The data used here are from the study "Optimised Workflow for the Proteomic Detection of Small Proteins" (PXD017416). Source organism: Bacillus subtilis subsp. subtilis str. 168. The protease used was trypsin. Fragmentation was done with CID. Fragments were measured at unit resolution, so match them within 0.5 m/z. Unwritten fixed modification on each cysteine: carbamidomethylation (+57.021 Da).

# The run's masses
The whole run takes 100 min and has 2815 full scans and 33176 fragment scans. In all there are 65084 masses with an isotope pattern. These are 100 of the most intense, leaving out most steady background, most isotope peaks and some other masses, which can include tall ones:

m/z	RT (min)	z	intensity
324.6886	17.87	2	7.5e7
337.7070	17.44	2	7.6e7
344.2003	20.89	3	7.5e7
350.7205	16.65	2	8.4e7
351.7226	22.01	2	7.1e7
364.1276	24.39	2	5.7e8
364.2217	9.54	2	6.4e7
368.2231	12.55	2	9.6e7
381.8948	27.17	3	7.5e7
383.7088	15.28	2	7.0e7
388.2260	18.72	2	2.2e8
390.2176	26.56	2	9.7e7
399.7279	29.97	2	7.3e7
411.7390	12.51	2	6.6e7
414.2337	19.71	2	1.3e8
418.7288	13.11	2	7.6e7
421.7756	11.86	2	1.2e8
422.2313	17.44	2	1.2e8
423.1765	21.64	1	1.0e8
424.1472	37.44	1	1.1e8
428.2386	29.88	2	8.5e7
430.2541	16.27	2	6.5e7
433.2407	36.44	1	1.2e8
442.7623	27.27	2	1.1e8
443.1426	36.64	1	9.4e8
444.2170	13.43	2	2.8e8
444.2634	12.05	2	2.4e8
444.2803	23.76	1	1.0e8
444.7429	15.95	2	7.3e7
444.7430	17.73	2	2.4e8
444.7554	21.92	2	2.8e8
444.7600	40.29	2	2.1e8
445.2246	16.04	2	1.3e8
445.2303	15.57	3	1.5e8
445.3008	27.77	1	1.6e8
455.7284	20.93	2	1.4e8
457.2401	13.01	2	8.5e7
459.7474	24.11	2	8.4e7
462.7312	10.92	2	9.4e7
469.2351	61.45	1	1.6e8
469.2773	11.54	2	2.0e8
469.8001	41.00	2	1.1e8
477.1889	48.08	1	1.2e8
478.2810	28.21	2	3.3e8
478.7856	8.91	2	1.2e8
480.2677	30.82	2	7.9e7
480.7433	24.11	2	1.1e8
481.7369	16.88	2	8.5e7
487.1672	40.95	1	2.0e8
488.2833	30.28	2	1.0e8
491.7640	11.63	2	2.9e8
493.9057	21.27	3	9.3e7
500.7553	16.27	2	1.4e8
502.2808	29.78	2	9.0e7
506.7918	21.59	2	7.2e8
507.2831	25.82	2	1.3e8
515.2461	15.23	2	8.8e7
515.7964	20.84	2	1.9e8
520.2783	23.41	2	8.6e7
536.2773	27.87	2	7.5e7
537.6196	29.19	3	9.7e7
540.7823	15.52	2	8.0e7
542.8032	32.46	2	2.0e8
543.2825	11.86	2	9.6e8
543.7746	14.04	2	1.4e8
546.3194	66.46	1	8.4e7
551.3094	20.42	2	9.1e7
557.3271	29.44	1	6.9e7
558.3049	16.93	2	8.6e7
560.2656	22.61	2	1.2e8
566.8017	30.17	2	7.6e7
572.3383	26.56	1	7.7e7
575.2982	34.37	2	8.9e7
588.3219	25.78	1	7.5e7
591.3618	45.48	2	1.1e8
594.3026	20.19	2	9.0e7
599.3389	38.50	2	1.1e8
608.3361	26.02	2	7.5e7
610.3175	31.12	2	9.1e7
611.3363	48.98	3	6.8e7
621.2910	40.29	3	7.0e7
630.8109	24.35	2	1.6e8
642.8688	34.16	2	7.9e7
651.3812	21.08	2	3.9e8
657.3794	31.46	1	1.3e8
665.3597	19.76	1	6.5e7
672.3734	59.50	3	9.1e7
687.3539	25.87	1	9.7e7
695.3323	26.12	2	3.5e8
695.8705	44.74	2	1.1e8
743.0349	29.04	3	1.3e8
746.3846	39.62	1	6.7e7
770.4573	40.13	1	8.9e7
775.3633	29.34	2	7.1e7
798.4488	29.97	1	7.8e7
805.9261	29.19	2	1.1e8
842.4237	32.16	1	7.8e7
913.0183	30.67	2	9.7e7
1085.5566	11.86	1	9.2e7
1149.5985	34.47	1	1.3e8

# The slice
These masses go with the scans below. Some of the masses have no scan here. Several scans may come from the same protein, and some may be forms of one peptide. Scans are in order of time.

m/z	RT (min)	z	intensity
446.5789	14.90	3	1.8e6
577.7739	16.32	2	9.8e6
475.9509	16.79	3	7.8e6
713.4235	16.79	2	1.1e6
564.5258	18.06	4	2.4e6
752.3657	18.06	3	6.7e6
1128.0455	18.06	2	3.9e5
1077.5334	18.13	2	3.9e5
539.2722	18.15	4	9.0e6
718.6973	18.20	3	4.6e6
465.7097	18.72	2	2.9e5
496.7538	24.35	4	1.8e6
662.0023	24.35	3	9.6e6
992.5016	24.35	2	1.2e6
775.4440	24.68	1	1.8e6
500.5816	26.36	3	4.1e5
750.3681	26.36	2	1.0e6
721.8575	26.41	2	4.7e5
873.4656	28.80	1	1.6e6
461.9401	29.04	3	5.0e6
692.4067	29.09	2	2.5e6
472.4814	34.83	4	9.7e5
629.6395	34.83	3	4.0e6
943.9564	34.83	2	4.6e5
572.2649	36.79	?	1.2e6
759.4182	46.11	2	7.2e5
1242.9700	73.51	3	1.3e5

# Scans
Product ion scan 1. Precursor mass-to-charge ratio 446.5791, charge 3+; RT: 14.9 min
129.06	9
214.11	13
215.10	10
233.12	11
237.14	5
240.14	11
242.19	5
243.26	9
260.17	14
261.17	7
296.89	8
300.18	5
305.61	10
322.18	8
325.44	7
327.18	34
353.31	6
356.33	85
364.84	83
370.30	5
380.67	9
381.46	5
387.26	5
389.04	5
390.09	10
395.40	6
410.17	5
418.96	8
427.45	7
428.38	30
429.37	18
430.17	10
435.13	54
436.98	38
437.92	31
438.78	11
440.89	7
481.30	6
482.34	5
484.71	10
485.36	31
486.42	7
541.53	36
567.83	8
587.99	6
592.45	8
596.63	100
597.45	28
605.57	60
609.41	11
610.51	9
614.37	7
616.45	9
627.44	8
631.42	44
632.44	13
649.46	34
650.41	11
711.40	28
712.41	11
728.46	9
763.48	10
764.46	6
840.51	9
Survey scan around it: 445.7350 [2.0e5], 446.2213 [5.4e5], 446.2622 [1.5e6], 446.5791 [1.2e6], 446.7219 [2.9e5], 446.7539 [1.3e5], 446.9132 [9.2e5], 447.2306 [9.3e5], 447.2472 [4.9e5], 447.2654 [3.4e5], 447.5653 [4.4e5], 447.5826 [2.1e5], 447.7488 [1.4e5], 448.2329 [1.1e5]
Ions assigned: 322.18 -> y2, 485.36 -> y3, 243.26 -> y3 2+, 614.37 -> y4, 711.40 -> y5, 356.33 -> y5 2+, 840.51 -> y6, 484.71 -> y7 2+, 541.53 -> y8 2+, 605.57 -> y9 2+, 129.06 -> b2 2+, 370.30 -> b3, 627.44 -> b5, 427.45 -> b7 2+, 240.14 -> b2-NH3, 353.31 -> b3-NH3, 481.30 -> b4-NH3, 609.41 -> b5-H2O, 486.42 -> y3 isotope, 712.41 -> y5 isotope
Suggested sequence: KQIKEPEYFR
Confidence in the match: 0.99
Also possible: nothing close
Source protein: Uncharacterized protein YxbB (yxbB, P46326)

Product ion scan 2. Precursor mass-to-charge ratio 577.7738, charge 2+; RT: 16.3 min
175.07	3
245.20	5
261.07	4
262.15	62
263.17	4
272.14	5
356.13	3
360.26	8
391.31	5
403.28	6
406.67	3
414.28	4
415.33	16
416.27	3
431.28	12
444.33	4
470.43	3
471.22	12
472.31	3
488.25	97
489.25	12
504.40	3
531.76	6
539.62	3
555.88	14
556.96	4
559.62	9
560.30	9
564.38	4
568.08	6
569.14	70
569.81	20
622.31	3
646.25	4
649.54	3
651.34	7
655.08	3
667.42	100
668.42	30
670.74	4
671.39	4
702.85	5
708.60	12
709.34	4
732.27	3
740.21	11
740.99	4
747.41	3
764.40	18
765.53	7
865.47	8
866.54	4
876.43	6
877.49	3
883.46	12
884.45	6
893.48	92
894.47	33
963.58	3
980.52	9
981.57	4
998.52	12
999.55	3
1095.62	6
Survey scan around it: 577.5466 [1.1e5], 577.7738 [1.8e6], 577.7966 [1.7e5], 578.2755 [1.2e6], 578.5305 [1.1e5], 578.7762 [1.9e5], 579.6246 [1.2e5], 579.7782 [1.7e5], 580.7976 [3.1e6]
Ions assigned: 175.07 -> y1, 262.15 -> y2, 391.31 -> y3, 504.40 -> y4, 667.42 -> y5, 883.46 -> y7, 998.52 -> y8, 272.14 -> b2, 488.25 -> b4, 651.34 -> b5, 764.40 -> b6, 893.48 -> b7, 980.52 -> b8, 245.20 -> y2-NH3, 356.13 -> b3-NH3, 471.22 -> b4-NH3, 747.41 -> b6-NH3, 876.43 -> b7-NH3, 569.14 -> parent-H2O 2+, 472.31 -> b4-NH3 isotope, 489.25 -> b4 isotope, 668.42 -> y5 isotope, 765.53 -> b6 isotope, 877.49 -> b7-NH3 isotope, 884.45 -> y7 isotope, 894.47 -> b7 isotope, 999.55 -> y8 isotope
Suggested sequence: RDTDYLESR
Confidence in the match: 0.99
Also possible: nothing close
Source protein: Stress response protein YsnF (ysnF, P94560)

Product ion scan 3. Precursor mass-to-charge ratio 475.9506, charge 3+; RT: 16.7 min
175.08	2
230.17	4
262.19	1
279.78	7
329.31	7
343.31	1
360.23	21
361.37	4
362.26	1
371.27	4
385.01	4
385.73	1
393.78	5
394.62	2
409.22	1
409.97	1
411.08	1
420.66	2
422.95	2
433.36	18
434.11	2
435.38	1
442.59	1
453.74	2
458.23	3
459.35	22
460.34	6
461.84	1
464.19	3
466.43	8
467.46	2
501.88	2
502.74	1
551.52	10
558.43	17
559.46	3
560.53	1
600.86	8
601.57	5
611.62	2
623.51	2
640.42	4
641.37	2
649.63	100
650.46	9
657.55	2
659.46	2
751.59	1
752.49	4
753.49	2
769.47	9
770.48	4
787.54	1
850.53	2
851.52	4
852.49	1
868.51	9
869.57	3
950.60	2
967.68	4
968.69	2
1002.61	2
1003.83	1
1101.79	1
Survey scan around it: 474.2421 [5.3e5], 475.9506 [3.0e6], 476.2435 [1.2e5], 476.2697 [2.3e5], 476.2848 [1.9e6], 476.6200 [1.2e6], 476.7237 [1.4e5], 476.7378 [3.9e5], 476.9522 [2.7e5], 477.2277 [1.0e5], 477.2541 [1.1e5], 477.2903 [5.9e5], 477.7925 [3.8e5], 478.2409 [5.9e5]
Ions assigned: 175.08 -> y1, 360.23 -> y3, 459.35 -> y4, 230.17 -> y4 2+, 558.43 -> y5, 279.78 -> y5 2+, 657.55 -> y6, 329.31 -> y6 2+, 393.78 -> y7 2+, 1002.61 -> y9, 551.52 -> y10 2+, 600.86 -> y11 2+, 649.63 -> y12 2+, 433.36 -> y12 3+, 769.47 -> b7, 868.51 -> b8, 967.68 -> b9, 850.53 -> b8-H2O, 851.52 -> b8-NH3, 950.60 -> b9-NH3, 361.37 -> y3 isotope, 460.34 -> y4 isotope, 559.46 -> y5 isotope, 770.48 -> b7 isotope, 852.49 -> b8-NH3 isotope, 869.57 -> b8 isotope, 968.69 -> b9 isotope
Suggested sequence: KPVVTDEVVVGKR
Confidence in the match: 0.99
Also possible: nothing close
Source protein: Stress response protein YsnF (ysnF, P94560)

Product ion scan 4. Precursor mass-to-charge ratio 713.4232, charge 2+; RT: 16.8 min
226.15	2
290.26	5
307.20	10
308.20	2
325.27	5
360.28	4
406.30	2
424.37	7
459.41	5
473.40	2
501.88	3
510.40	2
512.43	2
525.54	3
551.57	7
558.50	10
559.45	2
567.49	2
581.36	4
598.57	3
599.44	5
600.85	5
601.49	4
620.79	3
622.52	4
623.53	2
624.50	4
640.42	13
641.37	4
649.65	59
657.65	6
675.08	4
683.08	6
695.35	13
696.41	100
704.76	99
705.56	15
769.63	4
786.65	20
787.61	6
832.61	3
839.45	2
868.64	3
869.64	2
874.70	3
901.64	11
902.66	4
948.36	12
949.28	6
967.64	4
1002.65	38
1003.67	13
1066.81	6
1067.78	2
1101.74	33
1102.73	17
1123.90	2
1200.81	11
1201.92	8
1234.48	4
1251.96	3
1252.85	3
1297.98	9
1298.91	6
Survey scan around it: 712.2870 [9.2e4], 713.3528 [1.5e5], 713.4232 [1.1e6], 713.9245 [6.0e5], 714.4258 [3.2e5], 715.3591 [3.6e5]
Same neutral mass as scan 3, in a different charge state and at about the same time. Recurring here: that scan's b9, y3, y4, y5, y6, y9, y10 2+ and y12 2+.
Ions assigned: 360.28 -> y3, 459.41 -> y4, 558.50 -> y5, 657.65 -> y6, 786.65 -> y7, 901.64 -> y8, 1002.65 -> y9, 501.88 -> y9 2+, 1101.74 -> y10, 551.57 -> y10 2+, 1200.81 -> y11, 1297.98 -> y12, 649.65 -> y12 2+, 226.15 -> b2, 325.27 -> b3, 424.37 -> b4, 525.54 -> b5, 640.42 -> b6, 868.64 -> b8, 967.64 -> b9, 1066.81 -> b10, 1251.96 -> b12, 307.20 -> b3-H2O, 406.30 -> b4-H2O, 622.52 -> b6-H2O, 704.76 -> parent-H2O 2+, 559.45 -> y5 isotope, 641.37 -> b6 isotope, 787.61 -> y7 isotope, 869.64 -> b8 isotope, 902.66 -> y8 isotope, 1003.67 -> y9 isotope, 1067.78 -> b10 isotope, 1102.73 -> y10 isotope, 1201.92 -> y11 isotope, 1252.85 -> b12 isotope, 1298.91 -> y12 isotope
Suggested sequence: KPVVTDEVVVGKR
Confidence in the match: 0.99
Also possible: nothing close
Source protein: Stress response protein YsnF (ysnF, P94560)

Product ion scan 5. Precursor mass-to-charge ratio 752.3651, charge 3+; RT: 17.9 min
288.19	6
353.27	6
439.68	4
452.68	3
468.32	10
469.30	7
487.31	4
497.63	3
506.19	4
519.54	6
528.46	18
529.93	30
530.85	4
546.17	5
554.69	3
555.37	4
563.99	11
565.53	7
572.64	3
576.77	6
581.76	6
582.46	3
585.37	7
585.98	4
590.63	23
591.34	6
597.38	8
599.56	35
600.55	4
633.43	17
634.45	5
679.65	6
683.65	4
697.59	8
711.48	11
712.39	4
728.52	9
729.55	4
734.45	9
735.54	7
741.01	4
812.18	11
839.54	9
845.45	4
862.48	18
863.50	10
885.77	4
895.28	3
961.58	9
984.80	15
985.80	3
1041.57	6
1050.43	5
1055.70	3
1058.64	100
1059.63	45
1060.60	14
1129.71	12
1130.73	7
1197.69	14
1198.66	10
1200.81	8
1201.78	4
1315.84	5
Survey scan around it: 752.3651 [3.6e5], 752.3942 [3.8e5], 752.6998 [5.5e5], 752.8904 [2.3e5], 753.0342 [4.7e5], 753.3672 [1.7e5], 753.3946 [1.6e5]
Ions assigned: 633.43 -> y5, 862.48 -> y7, 961.58 -> y8, 1058.64 -> y9, 529.93 -> y9 2+, 1129.71 -> y10, 565.53 -> y10 2+, 1200.81 -> y11, 1315.84 -> y12, 353.27 -> b3, 468.32 -> b4, 597.38 -> b5, 711.48 -> b6, 839.54 -> b7, 1055.70 -> b9, 563.99 -> b10 2+, 1197.69 -> b11, 599.56 -> b11 2+, 697.59 -> b13 2+, 812.18 -> b15 2+, 984.80 -> b18 2+, 845.45 -> y7-NH3, 590.63 -> b11-H2O 2+, 528.46 -> b9 2+ or y4-H2O, 634.45 -> y5 isotope, 712.39 -> b6 isotope, 863.50 -> y7 isotope, 1059.63 -> y9 isotope, 1130.73 -> y10 isotope, 1198.66 -> b11 isotope, 1201.78 -> y11 isotope
Suggested sequence: RPVDENKTDAAPVNDSEEIR
Confidence in the match: 0.99
Also possible: nothing close
Source protein: Stress response protein YsnF (ysnF, P94560)

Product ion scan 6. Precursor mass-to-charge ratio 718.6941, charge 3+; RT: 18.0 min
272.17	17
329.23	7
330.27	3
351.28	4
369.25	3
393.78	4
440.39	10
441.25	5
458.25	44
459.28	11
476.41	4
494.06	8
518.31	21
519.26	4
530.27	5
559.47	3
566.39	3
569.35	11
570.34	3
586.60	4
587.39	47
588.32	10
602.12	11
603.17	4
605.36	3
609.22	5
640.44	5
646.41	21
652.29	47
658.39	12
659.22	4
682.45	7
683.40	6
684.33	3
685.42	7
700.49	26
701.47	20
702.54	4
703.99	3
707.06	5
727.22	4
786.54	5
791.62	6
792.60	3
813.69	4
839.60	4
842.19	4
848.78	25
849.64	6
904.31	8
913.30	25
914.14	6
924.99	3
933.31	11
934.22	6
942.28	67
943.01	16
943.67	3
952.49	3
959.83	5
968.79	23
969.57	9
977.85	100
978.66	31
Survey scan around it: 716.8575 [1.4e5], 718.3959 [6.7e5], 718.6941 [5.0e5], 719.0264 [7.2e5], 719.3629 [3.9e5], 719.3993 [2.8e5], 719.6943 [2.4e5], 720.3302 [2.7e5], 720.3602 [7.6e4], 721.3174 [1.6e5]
Ions assigned: 272.17 -> y2, 530.27 -> y4, 658.39 -> y5, 786.54 -> y6, 602.12 -> y10 2+, 791.62 -> y13 2+, 848.78 -> y14 2+, 913.30 -> y15 2+, 977.85 -> y16 2+, 652.29 -> y16 3+, 952.49 -> b8, 942.28 -> b16 2+, 640.44 -> y5-H2O, 659.22 -> y5 isotope
Suggested sequence: TVEENEHISETVKKEEPR
Confidence in the match: 0.99
Also possible: nothing close
Source protein: Stress response protein YsnF (ysnF, P94560)

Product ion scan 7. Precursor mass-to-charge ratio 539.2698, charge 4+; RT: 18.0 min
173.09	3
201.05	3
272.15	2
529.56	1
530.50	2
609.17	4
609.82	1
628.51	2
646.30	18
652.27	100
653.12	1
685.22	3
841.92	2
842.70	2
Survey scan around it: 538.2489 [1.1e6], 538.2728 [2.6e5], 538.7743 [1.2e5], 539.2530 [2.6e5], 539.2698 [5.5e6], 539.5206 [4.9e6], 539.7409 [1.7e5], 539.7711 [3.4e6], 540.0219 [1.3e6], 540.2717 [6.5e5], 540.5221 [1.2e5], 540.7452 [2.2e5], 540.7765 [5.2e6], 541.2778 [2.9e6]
Same neutral mass as scan 6, at another charge and at about the same time. Shared peaks include that scan's y2, y4 and y16 3+.
Ions assigned: 272.15 -> y2, 530.50 -> y4, 609.17 -> y15 3+, 652.27 -> y16 3+, 173.09 -> a2, 646.30 -> y16-H2O 3+ or y16-NH3 3+
Suggested sequence: TVEENEHISETVKKEEPR
Confidence in the match: 0.90
Also possible: nothing close
Source protein: Stress response protein YsnF (ysnF, P94560)

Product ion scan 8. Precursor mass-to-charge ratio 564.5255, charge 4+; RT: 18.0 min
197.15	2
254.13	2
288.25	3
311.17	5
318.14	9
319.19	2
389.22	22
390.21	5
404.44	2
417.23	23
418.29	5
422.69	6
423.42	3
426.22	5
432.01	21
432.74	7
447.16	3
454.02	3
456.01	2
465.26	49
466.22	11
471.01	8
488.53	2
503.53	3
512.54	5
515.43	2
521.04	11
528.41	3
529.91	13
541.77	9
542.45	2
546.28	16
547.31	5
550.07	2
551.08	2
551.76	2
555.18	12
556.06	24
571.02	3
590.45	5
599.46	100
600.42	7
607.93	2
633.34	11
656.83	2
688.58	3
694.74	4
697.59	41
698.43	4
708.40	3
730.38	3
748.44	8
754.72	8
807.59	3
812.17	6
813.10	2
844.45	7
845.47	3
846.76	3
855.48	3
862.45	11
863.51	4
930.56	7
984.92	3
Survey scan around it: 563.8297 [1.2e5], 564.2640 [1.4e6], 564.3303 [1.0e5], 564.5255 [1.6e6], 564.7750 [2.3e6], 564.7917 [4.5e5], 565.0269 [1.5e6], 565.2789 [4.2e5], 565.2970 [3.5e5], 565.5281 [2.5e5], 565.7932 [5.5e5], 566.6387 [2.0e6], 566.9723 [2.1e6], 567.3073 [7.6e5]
Same neutral mass as scan 5, at another charge and at about the same time. Shared peaks include scan 5's b11 2+, b13 2+, y5, y7 and y9 2+.
Ions assigned: 288.25 -> y2, 417.23 -> y3, 546.28 -> y4, 633.34 -> y5, 748.44 -> y6, 862.45 -> y7, 432.01 -> y7 2+, 529.91 -> y9 2+, 254.13 -> b2, 599.46 -> b11 2+, 697.59 -> b13 2+, 465.26 -> b13 3+, 754.72 -> b14 2+, 541.77 -> b15 3+, 855.48 -> b16 2+, 730.38 -> y6-H2O, 844.45 -> y7-H2O, 418.29 -> y3 isotope, 547.31 -> y4 isotope, 863.51 -> y7 isotope
Suggested sequence: RPVDENKTDAAPVNDSEEIR
Confidence in the match: 0.99
Also possible: nothing close
Source protein: Stress response protein YsnF (ysnF, P94560)

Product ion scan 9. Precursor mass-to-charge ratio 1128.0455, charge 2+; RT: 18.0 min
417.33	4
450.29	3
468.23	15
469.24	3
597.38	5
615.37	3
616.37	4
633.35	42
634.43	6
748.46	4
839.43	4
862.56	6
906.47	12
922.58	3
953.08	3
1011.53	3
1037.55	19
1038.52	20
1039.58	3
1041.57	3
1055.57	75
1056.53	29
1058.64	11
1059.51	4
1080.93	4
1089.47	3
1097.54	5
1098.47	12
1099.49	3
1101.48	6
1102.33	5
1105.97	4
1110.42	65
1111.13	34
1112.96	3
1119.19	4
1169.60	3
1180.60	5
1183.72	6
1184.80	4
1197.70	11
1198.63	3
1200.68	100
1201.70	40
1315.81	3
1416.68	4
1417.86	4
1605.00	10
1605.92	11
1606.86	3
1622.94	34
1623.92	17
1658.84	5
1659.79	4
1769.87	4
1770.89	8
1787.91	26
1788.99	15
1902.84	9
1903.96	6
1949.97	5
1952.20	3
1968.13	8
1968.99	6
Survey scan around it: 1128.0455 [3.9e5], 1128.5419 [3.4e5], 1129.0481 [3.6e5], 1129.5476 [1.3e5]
Same neutral mass as scan 5, at another charge and at about the same time. The peaks in common include scan 5's b7, b9, b11, y5, y7, y9, y11 and y12.
Ions assigned: 417.33 -> y3, 633.35 -> y5, 748.46 -> y6, 862.56 -> y7, 1058.64 -> y9, 1200.68 -> y11, 1315.81 -> y12, 1416.68 -> y13, 1658.84 -> y15, 1787.91 -> y16, 1902.84 -> y17, 468.23 -> b4, 597.38 -> b5, 839.43 -> b7, 1055.57 -> b9, 1197.70 -> b11, 1622.94 -> b15, 1968.13 -> b18, 615.37 -> y5-H2O, 616.37 -> y5-NH3, 1183.72 -> y11-NH3, 1769.87 -> y16-H2O, 1770.89 -> y16-NH3, 450.29 -> b4-H2O, 922.58 -> b8-H2O, 1037.55 -> b9-H2O, 1038.52 -> b9-NH3, 1180.60 -> b11-NH3, 1605.00 -> b15-H2O, 1605.92 -> b15-NH3, 1949.97 -> b18-H2O, 1169.60 -> a11, 1119.19 -> parent-H2O 2+, 469.24 -> b4 isotope, 634.43 -> y5 isotope, 1039.58 -> b9-NH3 isotope, 1056.53 -> b9 isotope, 1059.51 -> y9 isotope, 1184.80 -> y11-NH3 isotope, 1198.63 -> b11 isotope, 1201.70 -> y11 isotope, 1417.86 -> y13 isotope, 1606.86 -> b15-NH3 isotope, 1623.92 -> b15 isotope, 1659.79 -> y15 isotope, 1788.99 -> y16 isotope, 1903.96 -> y17 isotope, 1968.99 -> b18 isotope
Suggested sequence: RPVDENKTDAAPVNDSEEIR
Confidence in the match: 0.99
Also possible: nothing close
Source protein: Stress response protein YsnF (ysnF, P94560)

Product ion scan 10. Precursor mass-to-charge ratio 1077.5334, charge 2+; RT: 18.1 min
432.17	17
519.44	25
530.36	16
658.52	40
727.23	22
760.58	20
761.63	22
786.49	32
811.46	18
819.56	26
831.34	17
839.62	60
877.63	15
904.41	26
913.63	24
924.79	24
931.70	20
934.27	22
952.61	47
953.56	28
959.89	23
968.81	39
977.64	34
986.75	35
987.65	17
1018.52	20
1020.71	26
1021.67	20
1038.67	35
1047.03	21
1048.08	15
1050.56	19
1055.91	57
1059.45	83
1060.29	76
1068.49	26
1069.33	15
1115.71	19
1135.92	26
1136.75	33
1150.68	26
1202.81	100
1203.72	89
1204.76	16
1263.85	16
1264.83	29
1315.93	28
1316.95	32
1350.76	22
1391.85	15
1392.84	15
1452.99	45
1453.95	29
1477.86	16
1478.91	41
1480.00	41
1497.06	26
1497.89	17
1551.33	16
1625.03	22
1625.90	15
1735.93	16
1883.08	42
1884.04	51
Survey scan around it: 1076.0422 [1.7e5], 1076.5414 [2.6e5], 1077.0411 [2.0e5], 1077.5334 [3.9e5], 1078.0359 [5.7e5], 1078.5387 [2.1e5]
The same neutral mass as scan 6, at another charge and at about the same time. The peaks in common include that scan's b8, y4, y5, y6 and y16 2+.
Ions assigned: 530.36 -> y4, 658.52 -> y5, 786.49 -> y6, 986.75 -> y8, 1115.71 -> y9, 1202.81 -> y10, 1315.93 -> y11, 1452.99 -> y12, 727.23 -> y12 2+, 977.64 -> y16 2+, 839.62 -> b7, 952.61 -> b8, 1625.03 -> b14, 877.63 -> b15 2+, 1883.08 -> b16, 1150.68 -> b10-H2O, 1350.76 -> b12-H2O, 1478.91 -> b13-H2O, 1735.93 -> b15-H2O, 811.46 -> a7, 968.81 -> y16-H2O 2+ or y8-H2O, 953.56 -> b8 isotope, 987.65 -> y8 isotope, 1203.72 -> y10 isotope, 1453.95 -> y12 isotope, 1480.00 -> b13-H2O isotope, 1625.90 -> b14 isotope, 1884.04 -> b16 isotope
Suggested sequence: TVEENEHISETVKKEEPR
Confidence in the match: 0.99
Also possible: nothing close
Source protein: Stress response protein YsnF (ysnF, P94560)

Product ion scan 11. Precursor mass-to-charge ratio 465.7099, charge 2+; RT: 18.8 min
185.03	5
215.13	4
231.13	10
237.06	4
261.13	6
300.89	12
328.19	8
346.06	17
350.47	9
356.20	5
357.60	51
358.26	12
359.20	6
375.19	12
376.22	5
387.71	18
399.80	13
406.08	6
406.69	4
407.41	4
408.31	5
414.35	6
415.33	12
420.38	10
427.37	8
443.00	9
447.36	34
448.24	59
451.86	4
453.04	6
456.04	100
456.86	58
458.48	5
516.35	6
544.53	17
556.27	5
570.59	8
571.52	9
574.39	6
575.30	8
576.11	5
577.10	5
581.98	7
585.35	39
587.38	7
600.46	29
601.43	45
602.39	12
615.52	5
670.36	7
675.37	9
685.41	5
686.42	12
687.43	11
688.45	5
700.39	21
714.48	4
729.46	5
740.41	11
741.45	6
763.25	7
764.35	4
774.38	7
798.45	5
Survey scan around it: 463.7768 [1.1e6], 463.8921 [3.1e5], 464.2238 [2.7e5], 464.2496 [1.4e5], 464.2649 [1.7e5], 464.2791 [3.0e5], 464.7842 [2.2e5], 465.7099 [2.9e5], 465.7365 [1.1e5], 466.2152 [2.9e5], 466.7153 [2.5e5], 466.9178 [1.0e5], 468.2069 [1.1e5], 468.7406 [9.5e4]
Ions assigned: 261.13 -> y2, 375.19 -> y3, 585.35 -> y5, 700.39 -> y6, 231.13 -> b2, 346.06 -> b3, 556.27 -> b5, 670.36 -> b6, 358.26 -> y3-NH3, 798.45 -> y7-NH3
Suggested sequence: DDDPLNNK
Confidence in the match: 0.99
Also possible: nothing close
Source protein: Stress response protein YsnF (ysnF, P94560)

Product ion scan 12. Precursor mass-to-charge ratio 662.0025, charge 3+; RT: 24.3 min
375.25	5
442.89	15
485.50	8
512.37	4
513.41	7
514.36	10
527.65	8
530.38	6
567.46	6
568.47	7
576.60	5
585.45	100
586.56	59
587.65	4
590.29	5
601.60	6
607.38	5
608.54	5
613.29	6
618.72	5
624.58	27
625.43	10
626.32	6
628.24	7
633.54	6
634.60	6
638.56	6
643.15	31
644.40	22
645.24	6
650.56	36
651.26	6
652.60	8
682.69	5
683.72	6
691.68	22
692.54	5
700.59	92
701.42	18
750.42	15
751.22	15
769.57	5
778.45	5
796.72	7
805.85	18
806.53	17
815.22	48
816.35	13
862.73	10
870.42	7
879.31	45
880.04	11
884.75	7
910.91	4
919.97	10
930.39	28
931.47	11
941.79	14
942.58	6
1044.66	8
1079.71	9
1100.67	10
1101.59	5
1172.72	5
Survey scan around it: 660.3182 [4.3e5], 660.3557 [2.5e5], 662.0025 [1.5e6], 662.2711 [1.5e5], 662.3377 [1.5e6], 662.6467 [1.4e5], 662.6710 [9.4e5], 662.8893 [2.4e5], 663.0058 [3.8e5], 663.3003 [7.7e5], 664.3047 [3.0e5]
Ions assigned: 375.25 -> y3, 585.45 -> y5, 930.39 -> y8, 1100.67 -> y10, 750.42 -> y14 2+, 815.22 -> y15 2+, 879.31 -> y16 2+, 624.58 -> y17 3+, 485.50 -> b4, 769.57 -> b7, 884.75 -> b8, 442.89 -> b8 2+, 941.79 -> b9, 643.15 -> b12 2+, 805.85 -> b15 2+, 862.73 -> b16 2+, 567.46 -> y5-H2O, 568.47 -> y5-NH3, 652.60 -> b6-H2O, 691.68 -> b13-H2O 2+, 700.59 -> y6 or b13 2+, 931.47 -> y8 isotope, 1101.59 -> y10 isotope
Suggested sequence: LNKEGKVDGLDDDPLNNK
Confidence in the match: 0.99
Also possible: nothing close
Source protein: Stress response protein YsnF (ysnF, P94560)

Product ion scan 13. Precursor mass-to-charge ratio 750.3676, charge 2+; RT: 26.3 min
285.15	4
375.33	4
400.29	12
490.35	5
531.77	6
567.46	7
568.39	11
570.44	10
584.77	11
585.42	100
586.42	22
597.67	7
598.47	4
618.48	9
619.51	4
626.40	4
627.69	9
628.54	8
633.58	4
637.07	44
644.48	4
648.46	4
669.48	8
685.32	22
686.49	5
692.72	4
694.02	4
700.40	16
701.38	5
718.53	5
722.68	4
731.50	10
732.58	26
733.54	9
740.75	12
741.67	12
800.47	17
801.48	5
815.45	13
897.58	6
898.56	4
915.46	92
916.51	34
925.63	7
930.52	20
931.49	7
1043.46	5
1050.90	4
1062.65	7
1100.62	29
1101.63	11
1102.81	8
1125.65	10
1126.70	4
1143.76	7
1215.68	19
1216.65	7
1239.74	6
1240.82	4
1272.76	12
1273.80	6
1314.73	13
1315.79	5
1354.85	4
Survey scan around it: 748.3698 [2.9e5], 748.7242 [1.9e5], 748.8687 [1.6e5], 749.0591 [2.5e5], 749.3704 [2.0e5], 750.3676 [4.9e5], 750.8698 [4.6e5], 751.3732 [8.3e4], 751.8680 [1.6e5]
Compared with scan 12, the neutral mass is about 484.27 Da lighter. The peaks in common include that scan's y3, y5, y8 and y10. Shifted by that mass: that scan's b7 to 285.15 (b3 here), b8 to 400.29 (b4 here).
Ions assigned: 375.33 -> y3, 585.42 -> y5, 700.40 -> y6, 815.45 -> y7, 930.52 -> y8, 1100.62 -> y10, 1215.68 -> y11, 1314.73 -> y12, 285.15 -> b3, 400.29 -> b4, 570.44 -> b6, 685.32 -> b7, 800.47 -> b8, 915.46 -> b9, 1125.65 -> b11, 1239.74 -> b12, 567.46 -> y5-H2O, 568.39 -> y5-NH3, 897.58 -> b9-H2O, 741.67 -> parent-H2O 2+, 586.42 -> y5 isotope, 686.49 -> b7 isotope, 701.38 -> y6 isotope, 801.48 -> b8 isotope, 916.51 -> b9 isotope, 931.49 -> y8 isotope, 1101.63 -> y10 isotope, 1126.70 -> b11 isotope, 1216.65 -> y11 isotope, 1240.82 -> b12 isotope, 1315.79 -> y12 isotope
Suggested sequence: GKVDGLDDDPLNNK
Confidence in the match: 0.99
Also possible: nothing close
Source protein: Stress response protein YsnF (ysnF, P94560)

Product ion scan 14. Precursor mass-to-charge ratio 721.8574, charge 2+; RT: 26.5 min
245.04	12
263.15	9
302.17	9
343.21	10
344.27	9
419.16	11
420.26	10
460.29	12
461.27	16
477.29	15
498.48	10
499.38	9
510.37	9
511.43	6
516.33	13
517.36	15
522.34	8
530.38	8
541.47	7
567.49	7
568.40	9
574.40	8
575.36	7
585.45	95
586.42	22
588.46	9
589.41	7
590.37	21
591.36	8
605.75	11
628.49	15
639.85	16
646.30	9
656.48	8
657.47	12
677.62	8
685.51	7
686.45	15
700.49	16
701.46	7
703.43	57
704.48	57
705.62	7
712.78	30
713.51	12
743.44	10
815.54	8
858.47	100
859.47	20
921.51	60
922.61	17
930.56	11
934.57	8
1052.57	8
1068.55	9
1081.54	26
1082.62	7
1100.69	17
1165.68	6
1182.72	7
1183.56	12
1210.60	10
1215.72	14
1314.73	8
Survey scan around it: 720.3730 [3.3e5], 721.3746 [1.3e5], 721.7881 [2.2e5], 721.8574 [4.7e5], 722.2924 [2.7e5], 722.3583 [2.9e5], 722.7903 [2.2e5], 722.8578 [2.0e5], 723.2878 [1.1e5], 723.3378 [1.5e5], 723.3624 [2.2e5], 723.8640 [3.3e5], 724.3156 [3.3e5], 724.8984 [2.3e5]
Against scan 13, this peptide measures about 57.02 Da lighter. The peaks in common include that scan's y5, y6, y7, y8, y10, y11 and y12. Shifted by that mass: scan 13's b4 to 343.21 (b3 here), b7 to 628.49 (b6 here), b8 to 743.44 (b7 here), b9 to 858.47 (b8 here), b11 to 1068.55 (b10 here).
Ions assigned: 585.45 -> y5, 700.49 -> y6, 815.54 -> y7, 930.56 -> y8, 522.34 -> y9 2+, 1100.69 -> y10, 1215.72 -> y11, 1314.73 -> y12, 343.21 -> b3, 628.49 -> b6, 743.44 -> b7, 858.47 -> b8, 1068.55 -> b10, 1182.72 -> b11, 567.49 -> y5-H2O, 568.40 -> y5-NH3, 1165.68 -> b11-NH3, 586.42 -> y5 isotope, 701.46 -> y6 isotope, 859.47 -> b8 isotope
Suggested sequence: KVDGLDDDPLNNK
Confidence in the match: 0.99
Also possible: nothing close
Source protein: Stress response protein YsnF (ysnF, P94560)

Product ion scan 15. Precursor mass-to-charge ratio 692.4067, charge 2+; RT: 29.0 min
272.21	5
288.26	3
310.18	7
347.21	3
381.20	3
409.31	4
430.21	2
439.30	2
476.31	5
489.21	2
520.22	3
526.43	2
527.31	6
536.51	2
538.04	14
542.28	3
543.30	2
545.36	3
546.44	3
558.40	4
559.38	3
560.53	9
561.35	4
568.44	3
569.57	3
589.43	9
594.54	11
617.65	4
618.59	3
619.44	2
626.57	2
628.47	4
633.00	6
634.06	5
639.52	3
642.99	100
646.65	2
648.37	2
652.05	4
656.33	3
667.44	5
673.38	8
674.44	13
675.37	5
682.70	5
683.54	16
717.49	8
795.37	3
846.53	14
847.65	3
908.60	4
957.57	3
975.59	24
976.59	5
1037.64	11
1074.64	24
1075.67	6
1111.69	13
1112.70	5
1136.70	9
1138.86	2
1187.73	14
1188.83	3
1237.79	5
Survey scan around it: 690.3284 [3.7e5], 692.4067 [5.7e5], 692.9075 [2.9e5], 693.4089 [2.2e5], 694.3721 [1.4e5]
Ions assigned: 347.21 -> y3, 476.31 -> y4, 589.43 -> y5, 717.49 -> y6, 846.53 -> y7, 975.59 -> y8, 1074.64 -> y9, 538.04 -> y9 2+, 1187.73 -> y10, 594.54 -> y10 2+, 642.99 -> y11 2+, 310.18 -> b3, 409.31 -> b4, 667.44 -> b6, 908.60 -> b8, 1037.64 -> b9, 1136.70 -> b10, 1237.79 -> b11, 957.57 -> y8-H2O, 683.54 -> parent-H2O 2+, 847.65 -> y7 isotope, 976.59 -> y8 isotope, 1075.67 -> y9 isotope, 1188.83 -> y10 isotope
Suggested sequence: VPIVEEKLEVTK
Confidence in the match: 0.99
Also possible: nothing close
Source protein: Stress response protein YsnF (ysnF, P94560)

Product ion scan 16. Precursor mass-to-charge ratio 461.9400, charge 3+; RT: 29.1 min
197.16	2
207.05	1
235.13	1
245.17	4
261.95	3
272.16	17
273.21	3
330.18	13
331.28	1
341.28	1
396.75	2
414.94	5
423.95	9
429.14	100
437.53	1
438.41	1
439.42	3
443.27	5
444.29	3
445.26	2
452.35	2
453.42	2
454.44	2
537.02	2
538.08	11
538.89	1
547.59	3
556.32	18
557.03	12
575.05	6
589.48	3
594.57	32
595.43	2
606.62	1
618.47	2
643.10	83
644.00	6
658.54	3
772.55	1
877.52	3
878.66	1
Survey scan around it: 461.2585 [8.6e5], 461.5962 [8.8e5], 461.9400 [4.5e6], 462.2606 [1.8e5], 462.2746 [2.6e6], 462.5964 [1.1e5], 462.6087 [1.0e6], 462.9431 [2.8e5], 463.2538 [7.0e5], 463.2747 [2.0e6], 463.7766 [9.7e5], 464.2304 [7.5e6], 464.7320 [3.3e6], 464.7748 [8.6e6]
The same neutral mass as scan 15, in a different charge state and at about the same time. Recurring here: that scan's y5, y9 2+, y10 2+ and y11 2+.
Ions assigned: 589.48 -> y5, 423.95 -> y7 2+, 538.08 -> y9 2+, 594.57 -> y10 2+, 643.10 -> y11 2+, 429.14 -> y11 3+, 330.18 -> y3-NH3, 414.94 -> y7-H2O 2+
Suggested sequence: VPIVEEKLEVTK
Confidence in the match: 0.90
Also possible: nothing close
Source protein: Stress response protein YsnF (ysnF, P94560)

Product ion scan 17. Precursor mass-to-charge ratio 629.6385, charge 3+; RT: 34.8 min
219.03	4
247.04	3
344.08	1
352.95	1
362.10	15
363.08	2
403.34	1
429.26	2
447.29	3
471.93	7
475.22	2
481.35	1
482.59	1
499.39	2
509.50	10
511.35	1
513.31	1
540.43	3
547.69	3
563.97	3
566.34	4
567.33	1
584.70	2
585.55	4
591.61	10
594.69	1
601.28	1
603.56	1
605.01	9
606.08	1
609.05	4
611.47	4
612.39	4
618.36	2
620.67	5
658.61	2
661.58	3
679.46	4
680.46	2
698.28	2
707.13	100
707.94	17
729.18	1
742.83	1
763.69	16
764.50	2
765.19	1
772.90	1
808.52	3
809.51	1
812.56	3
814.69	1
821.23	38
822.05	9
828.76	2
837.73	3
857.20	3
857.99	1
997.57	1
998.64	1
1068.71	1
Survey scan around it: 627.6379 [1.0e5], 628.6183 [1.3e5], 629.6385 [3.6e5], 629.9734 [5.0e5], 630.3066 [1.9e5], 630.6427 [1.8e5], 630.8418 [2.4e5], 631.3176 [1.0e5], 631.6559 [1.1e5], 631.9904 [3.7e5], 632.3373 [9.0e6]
Ions assigned: 566.34 -> y4, 679.46 -> y5, 808.52 -> y6, 609.05 -> y9 2+, 658.61 -> y10 2+, 707.13 -> y11 2+, 763.69 -> y12 2+, 509.50 -> y12 3+, 821.23 -> y13 2+, 547.69 -> y13 3+, 591.61 -> y14 3+, 247.04 -> b2, 362.10 -> b3, 540.43 -> b9 2+, 605.01 -> b10 2+, 857.20 -> b14 2+, 219.03 -> a2, 447.29 -> a4, 363.08 -> b3 isotope, 567.33 -> y4 isotope, 680.46 -> y5 isotope, 809.51 -> y6 isotope
Suggested sequence: DMDIPVRHDEIYVER
Confidence in the match: 0.99
Also possible: nothing close
Source protein: Stress response protein YsnF (ysnF, P94560)

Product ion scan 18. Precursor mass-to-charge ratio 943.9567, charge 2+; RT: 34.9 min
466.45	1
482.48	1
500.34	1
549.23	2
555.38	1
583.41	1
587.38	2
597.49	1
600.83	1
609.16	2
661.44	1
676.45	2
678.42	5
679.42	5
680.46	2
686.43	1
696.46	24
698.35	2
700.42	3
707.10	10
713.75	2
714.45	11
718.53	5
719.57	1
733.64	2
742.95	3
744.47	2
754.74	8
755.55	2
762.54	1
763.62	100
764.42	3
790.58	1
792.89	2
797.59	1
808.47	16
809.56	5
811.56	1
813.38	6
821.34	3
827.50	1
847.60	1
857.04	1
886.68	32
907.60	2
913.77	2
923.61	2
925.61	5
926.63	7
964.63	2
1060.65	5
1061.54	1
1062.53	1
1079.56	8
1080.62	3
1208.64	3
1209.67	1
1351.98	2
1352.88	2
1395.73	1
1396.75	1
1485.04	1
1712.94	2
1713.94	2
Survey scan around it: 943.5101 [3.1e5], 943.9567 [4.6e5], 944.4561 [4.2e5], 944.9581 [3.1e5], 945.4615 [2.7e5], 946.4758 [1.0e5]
The same neutral mass as scan 17, in a different charge state and at about the same time. Recurring here: that scan's y5, y6, y11 2+ and y12 2+.
Ions assigned: 679.42 -> y5, 808.47 -> y6, 923.61 -> y7, 1060.65 -> y8, 707.10 -> y11 2+, 763.62 -> y12 2+, 886.68 -> y14 2+, 827.50 -> b7, 1079.56 -> b9, 1208.64 -> b10, 742.95 -> b12 2+, 680.46 -> y5 isotope, 1080.62 -> b9 isotope, 1209.67 -> b10 isotope
Suggested sequence: DMDIPVRHDEIYVER
Confidence in the match: 0.99
Also possible: nothing close
Source protein: Stress response protein YsnF (ysnF, P94560)

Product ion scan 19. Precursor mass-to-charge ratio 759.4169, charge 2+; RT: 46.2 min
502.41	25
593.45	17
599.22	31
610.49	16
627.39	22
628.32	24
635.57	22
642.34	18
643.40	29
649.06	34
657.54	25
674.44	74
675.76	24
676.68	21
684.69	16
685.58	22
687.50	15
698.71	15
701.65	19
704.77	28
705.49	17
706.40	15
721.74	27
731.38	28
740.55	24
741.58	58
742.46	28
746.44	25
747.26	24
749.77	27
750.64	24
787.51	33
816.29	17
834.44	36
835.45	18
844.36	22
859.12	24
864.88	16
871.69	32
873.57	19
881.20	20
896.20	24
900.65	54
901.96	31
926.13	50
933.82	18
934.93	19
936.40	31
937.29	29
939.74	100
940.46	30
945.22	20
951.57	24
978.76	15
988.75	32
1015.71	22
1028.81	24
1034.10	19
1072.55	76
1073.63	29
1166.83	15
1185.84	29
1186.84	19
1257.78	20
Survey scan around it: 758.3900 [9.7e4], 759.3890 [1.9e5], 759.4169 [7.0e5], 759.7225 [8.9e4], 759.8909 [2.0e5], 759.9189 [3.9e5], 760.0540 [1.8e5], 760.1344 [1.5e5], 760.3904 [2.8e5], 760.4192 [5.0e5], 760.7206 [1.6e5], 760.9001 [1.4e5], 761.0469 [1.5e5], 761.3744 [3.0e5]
Ions assigned: nothing assigned
Suggested sequence: unassigned

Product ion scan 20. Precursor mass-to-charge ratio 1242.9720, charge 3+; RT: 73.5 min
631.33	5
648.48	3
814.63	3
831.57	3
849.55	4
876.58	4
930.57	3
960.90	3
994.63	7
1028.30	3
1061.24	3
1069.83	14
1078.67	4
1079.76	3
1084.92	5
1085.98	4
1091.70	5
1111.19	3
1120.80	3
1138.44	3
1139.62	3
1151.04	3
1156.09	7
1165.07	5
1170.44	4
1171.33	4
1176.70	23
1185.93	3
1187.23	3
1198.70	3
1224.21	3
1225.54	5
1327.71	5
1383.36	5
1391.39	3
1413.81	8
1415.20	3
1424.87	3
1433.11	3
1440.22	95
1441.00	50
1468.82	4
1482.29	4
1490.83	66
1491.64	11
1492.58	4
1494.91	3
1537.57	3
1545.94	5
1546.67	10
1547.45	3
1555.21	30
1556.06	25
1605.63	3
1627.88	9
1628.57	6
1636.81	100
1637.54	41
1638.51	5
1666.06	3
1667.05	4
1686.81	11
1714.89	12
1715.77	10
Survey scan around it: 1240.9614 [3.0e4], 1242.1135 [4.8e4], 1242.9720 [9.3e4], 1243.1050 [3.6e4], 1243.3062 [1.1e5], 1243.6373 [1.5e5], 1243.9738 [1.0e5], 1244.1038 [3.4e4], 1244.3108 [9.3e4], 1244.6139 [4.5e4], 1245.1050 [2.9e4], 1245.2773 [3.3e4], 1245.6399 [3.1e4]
Ions assigned: 648.48 -> y6, 876.58 -> y8, 1078.67 -> y10, 1413.81 -> y13, 1028.30 -> y19 2+, 1391.39 -> y26 2+, 1440.22 -> y27 2+, 1555.21 -> y29 2+, 1636.81 -> y30 2+, 849.55 -> b8, 631.33 -> y6-NH3, 1546.67 -> y29-NH3 2+, 1176.70 -> y33 3+ or y11-NH3, 1079.76 -> y10 isotope
Suggested sequence: SIVGVYETPQETIAAIEGLLTKGYDSDDISVVTSR
Confidence in the match: 0.90
Also possible: nothing close
Source protein: Stress response protein YsnF (ysnF, P94560)

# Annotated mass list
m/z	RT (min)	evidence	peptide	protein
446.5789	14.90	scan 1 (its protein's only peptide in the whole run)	KQIKEPEYFR	yxbB (rests on one peptide)
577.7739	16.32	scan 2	RDTDYLESR	ysnF
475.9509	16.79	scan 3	KPVVTDEVVVGKR	ysnF
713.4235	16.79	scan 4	KPVVTDEVVVGKR	ysnF
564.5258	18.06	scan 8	RPVDENKTDAAPVNDSEEIR	ysnF
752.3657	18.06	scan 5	RPVDENKTDAAPVNDSEEIR	ysnF
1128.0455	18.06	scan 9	RPVDENKTDAAPVNDSEEIR	ysnF
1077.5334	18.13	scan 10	TVEENEHISETVKKEEPR	ysnF
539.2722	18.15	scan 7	TVEENEHISETVKKEEPR	ysnF
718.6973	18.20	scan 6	TVEENEHISETVKKEEPR	ysnF
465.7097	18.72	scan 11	DDDPLNNK	ysnF
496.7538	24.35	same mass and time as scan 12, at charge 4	LNKEGKVDGLDDDPLNNK	ysnF
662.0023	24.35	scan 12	LNKEGKVDGLDDDPLNNK	ysnF
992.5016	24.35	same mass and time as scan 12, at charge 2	LNKEGKVDGLDDDPLNNK	ysnF
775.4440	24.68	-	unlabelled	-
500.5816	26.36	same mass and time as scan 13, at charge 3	GKVDGLDDDPLNNK	ysnF
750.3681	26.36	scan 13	GKVDGLDDDPLNNK	ysnF
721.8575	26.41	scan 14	KVDGLDDDPLNNK	ysnF
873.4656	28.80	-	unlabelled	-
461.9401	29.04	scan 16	VPIVEEKLEVTK	ysnF
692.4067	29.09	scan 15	VPIVEEKLEVTK	ysnF
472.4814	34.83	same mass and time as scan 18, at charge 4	DMDIPVRHDEIYVER	ysnF
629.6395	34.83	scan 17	DMDIPVRHDEIYVER	ysnF
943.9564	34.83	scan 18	DMDIPVRHDEIYVER	ysnF
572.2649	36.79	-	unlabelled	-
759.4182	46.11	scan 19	unlabelled	-
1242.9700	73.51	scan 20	SIVGVYETPQETIAAIEGLLTKGYDSDDISVVTSR	ysnF

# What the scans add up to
- Scans 2, 3, 4, 5, 6, 7, 8, 9, 10, 11, 12, 13, 14, 15, 16, 17, 18 and 20: 11 peptides of Stress response protein YsnF (ysnF, P94560). These scans cover residues 3-46 and 178-273 of its 273 residues.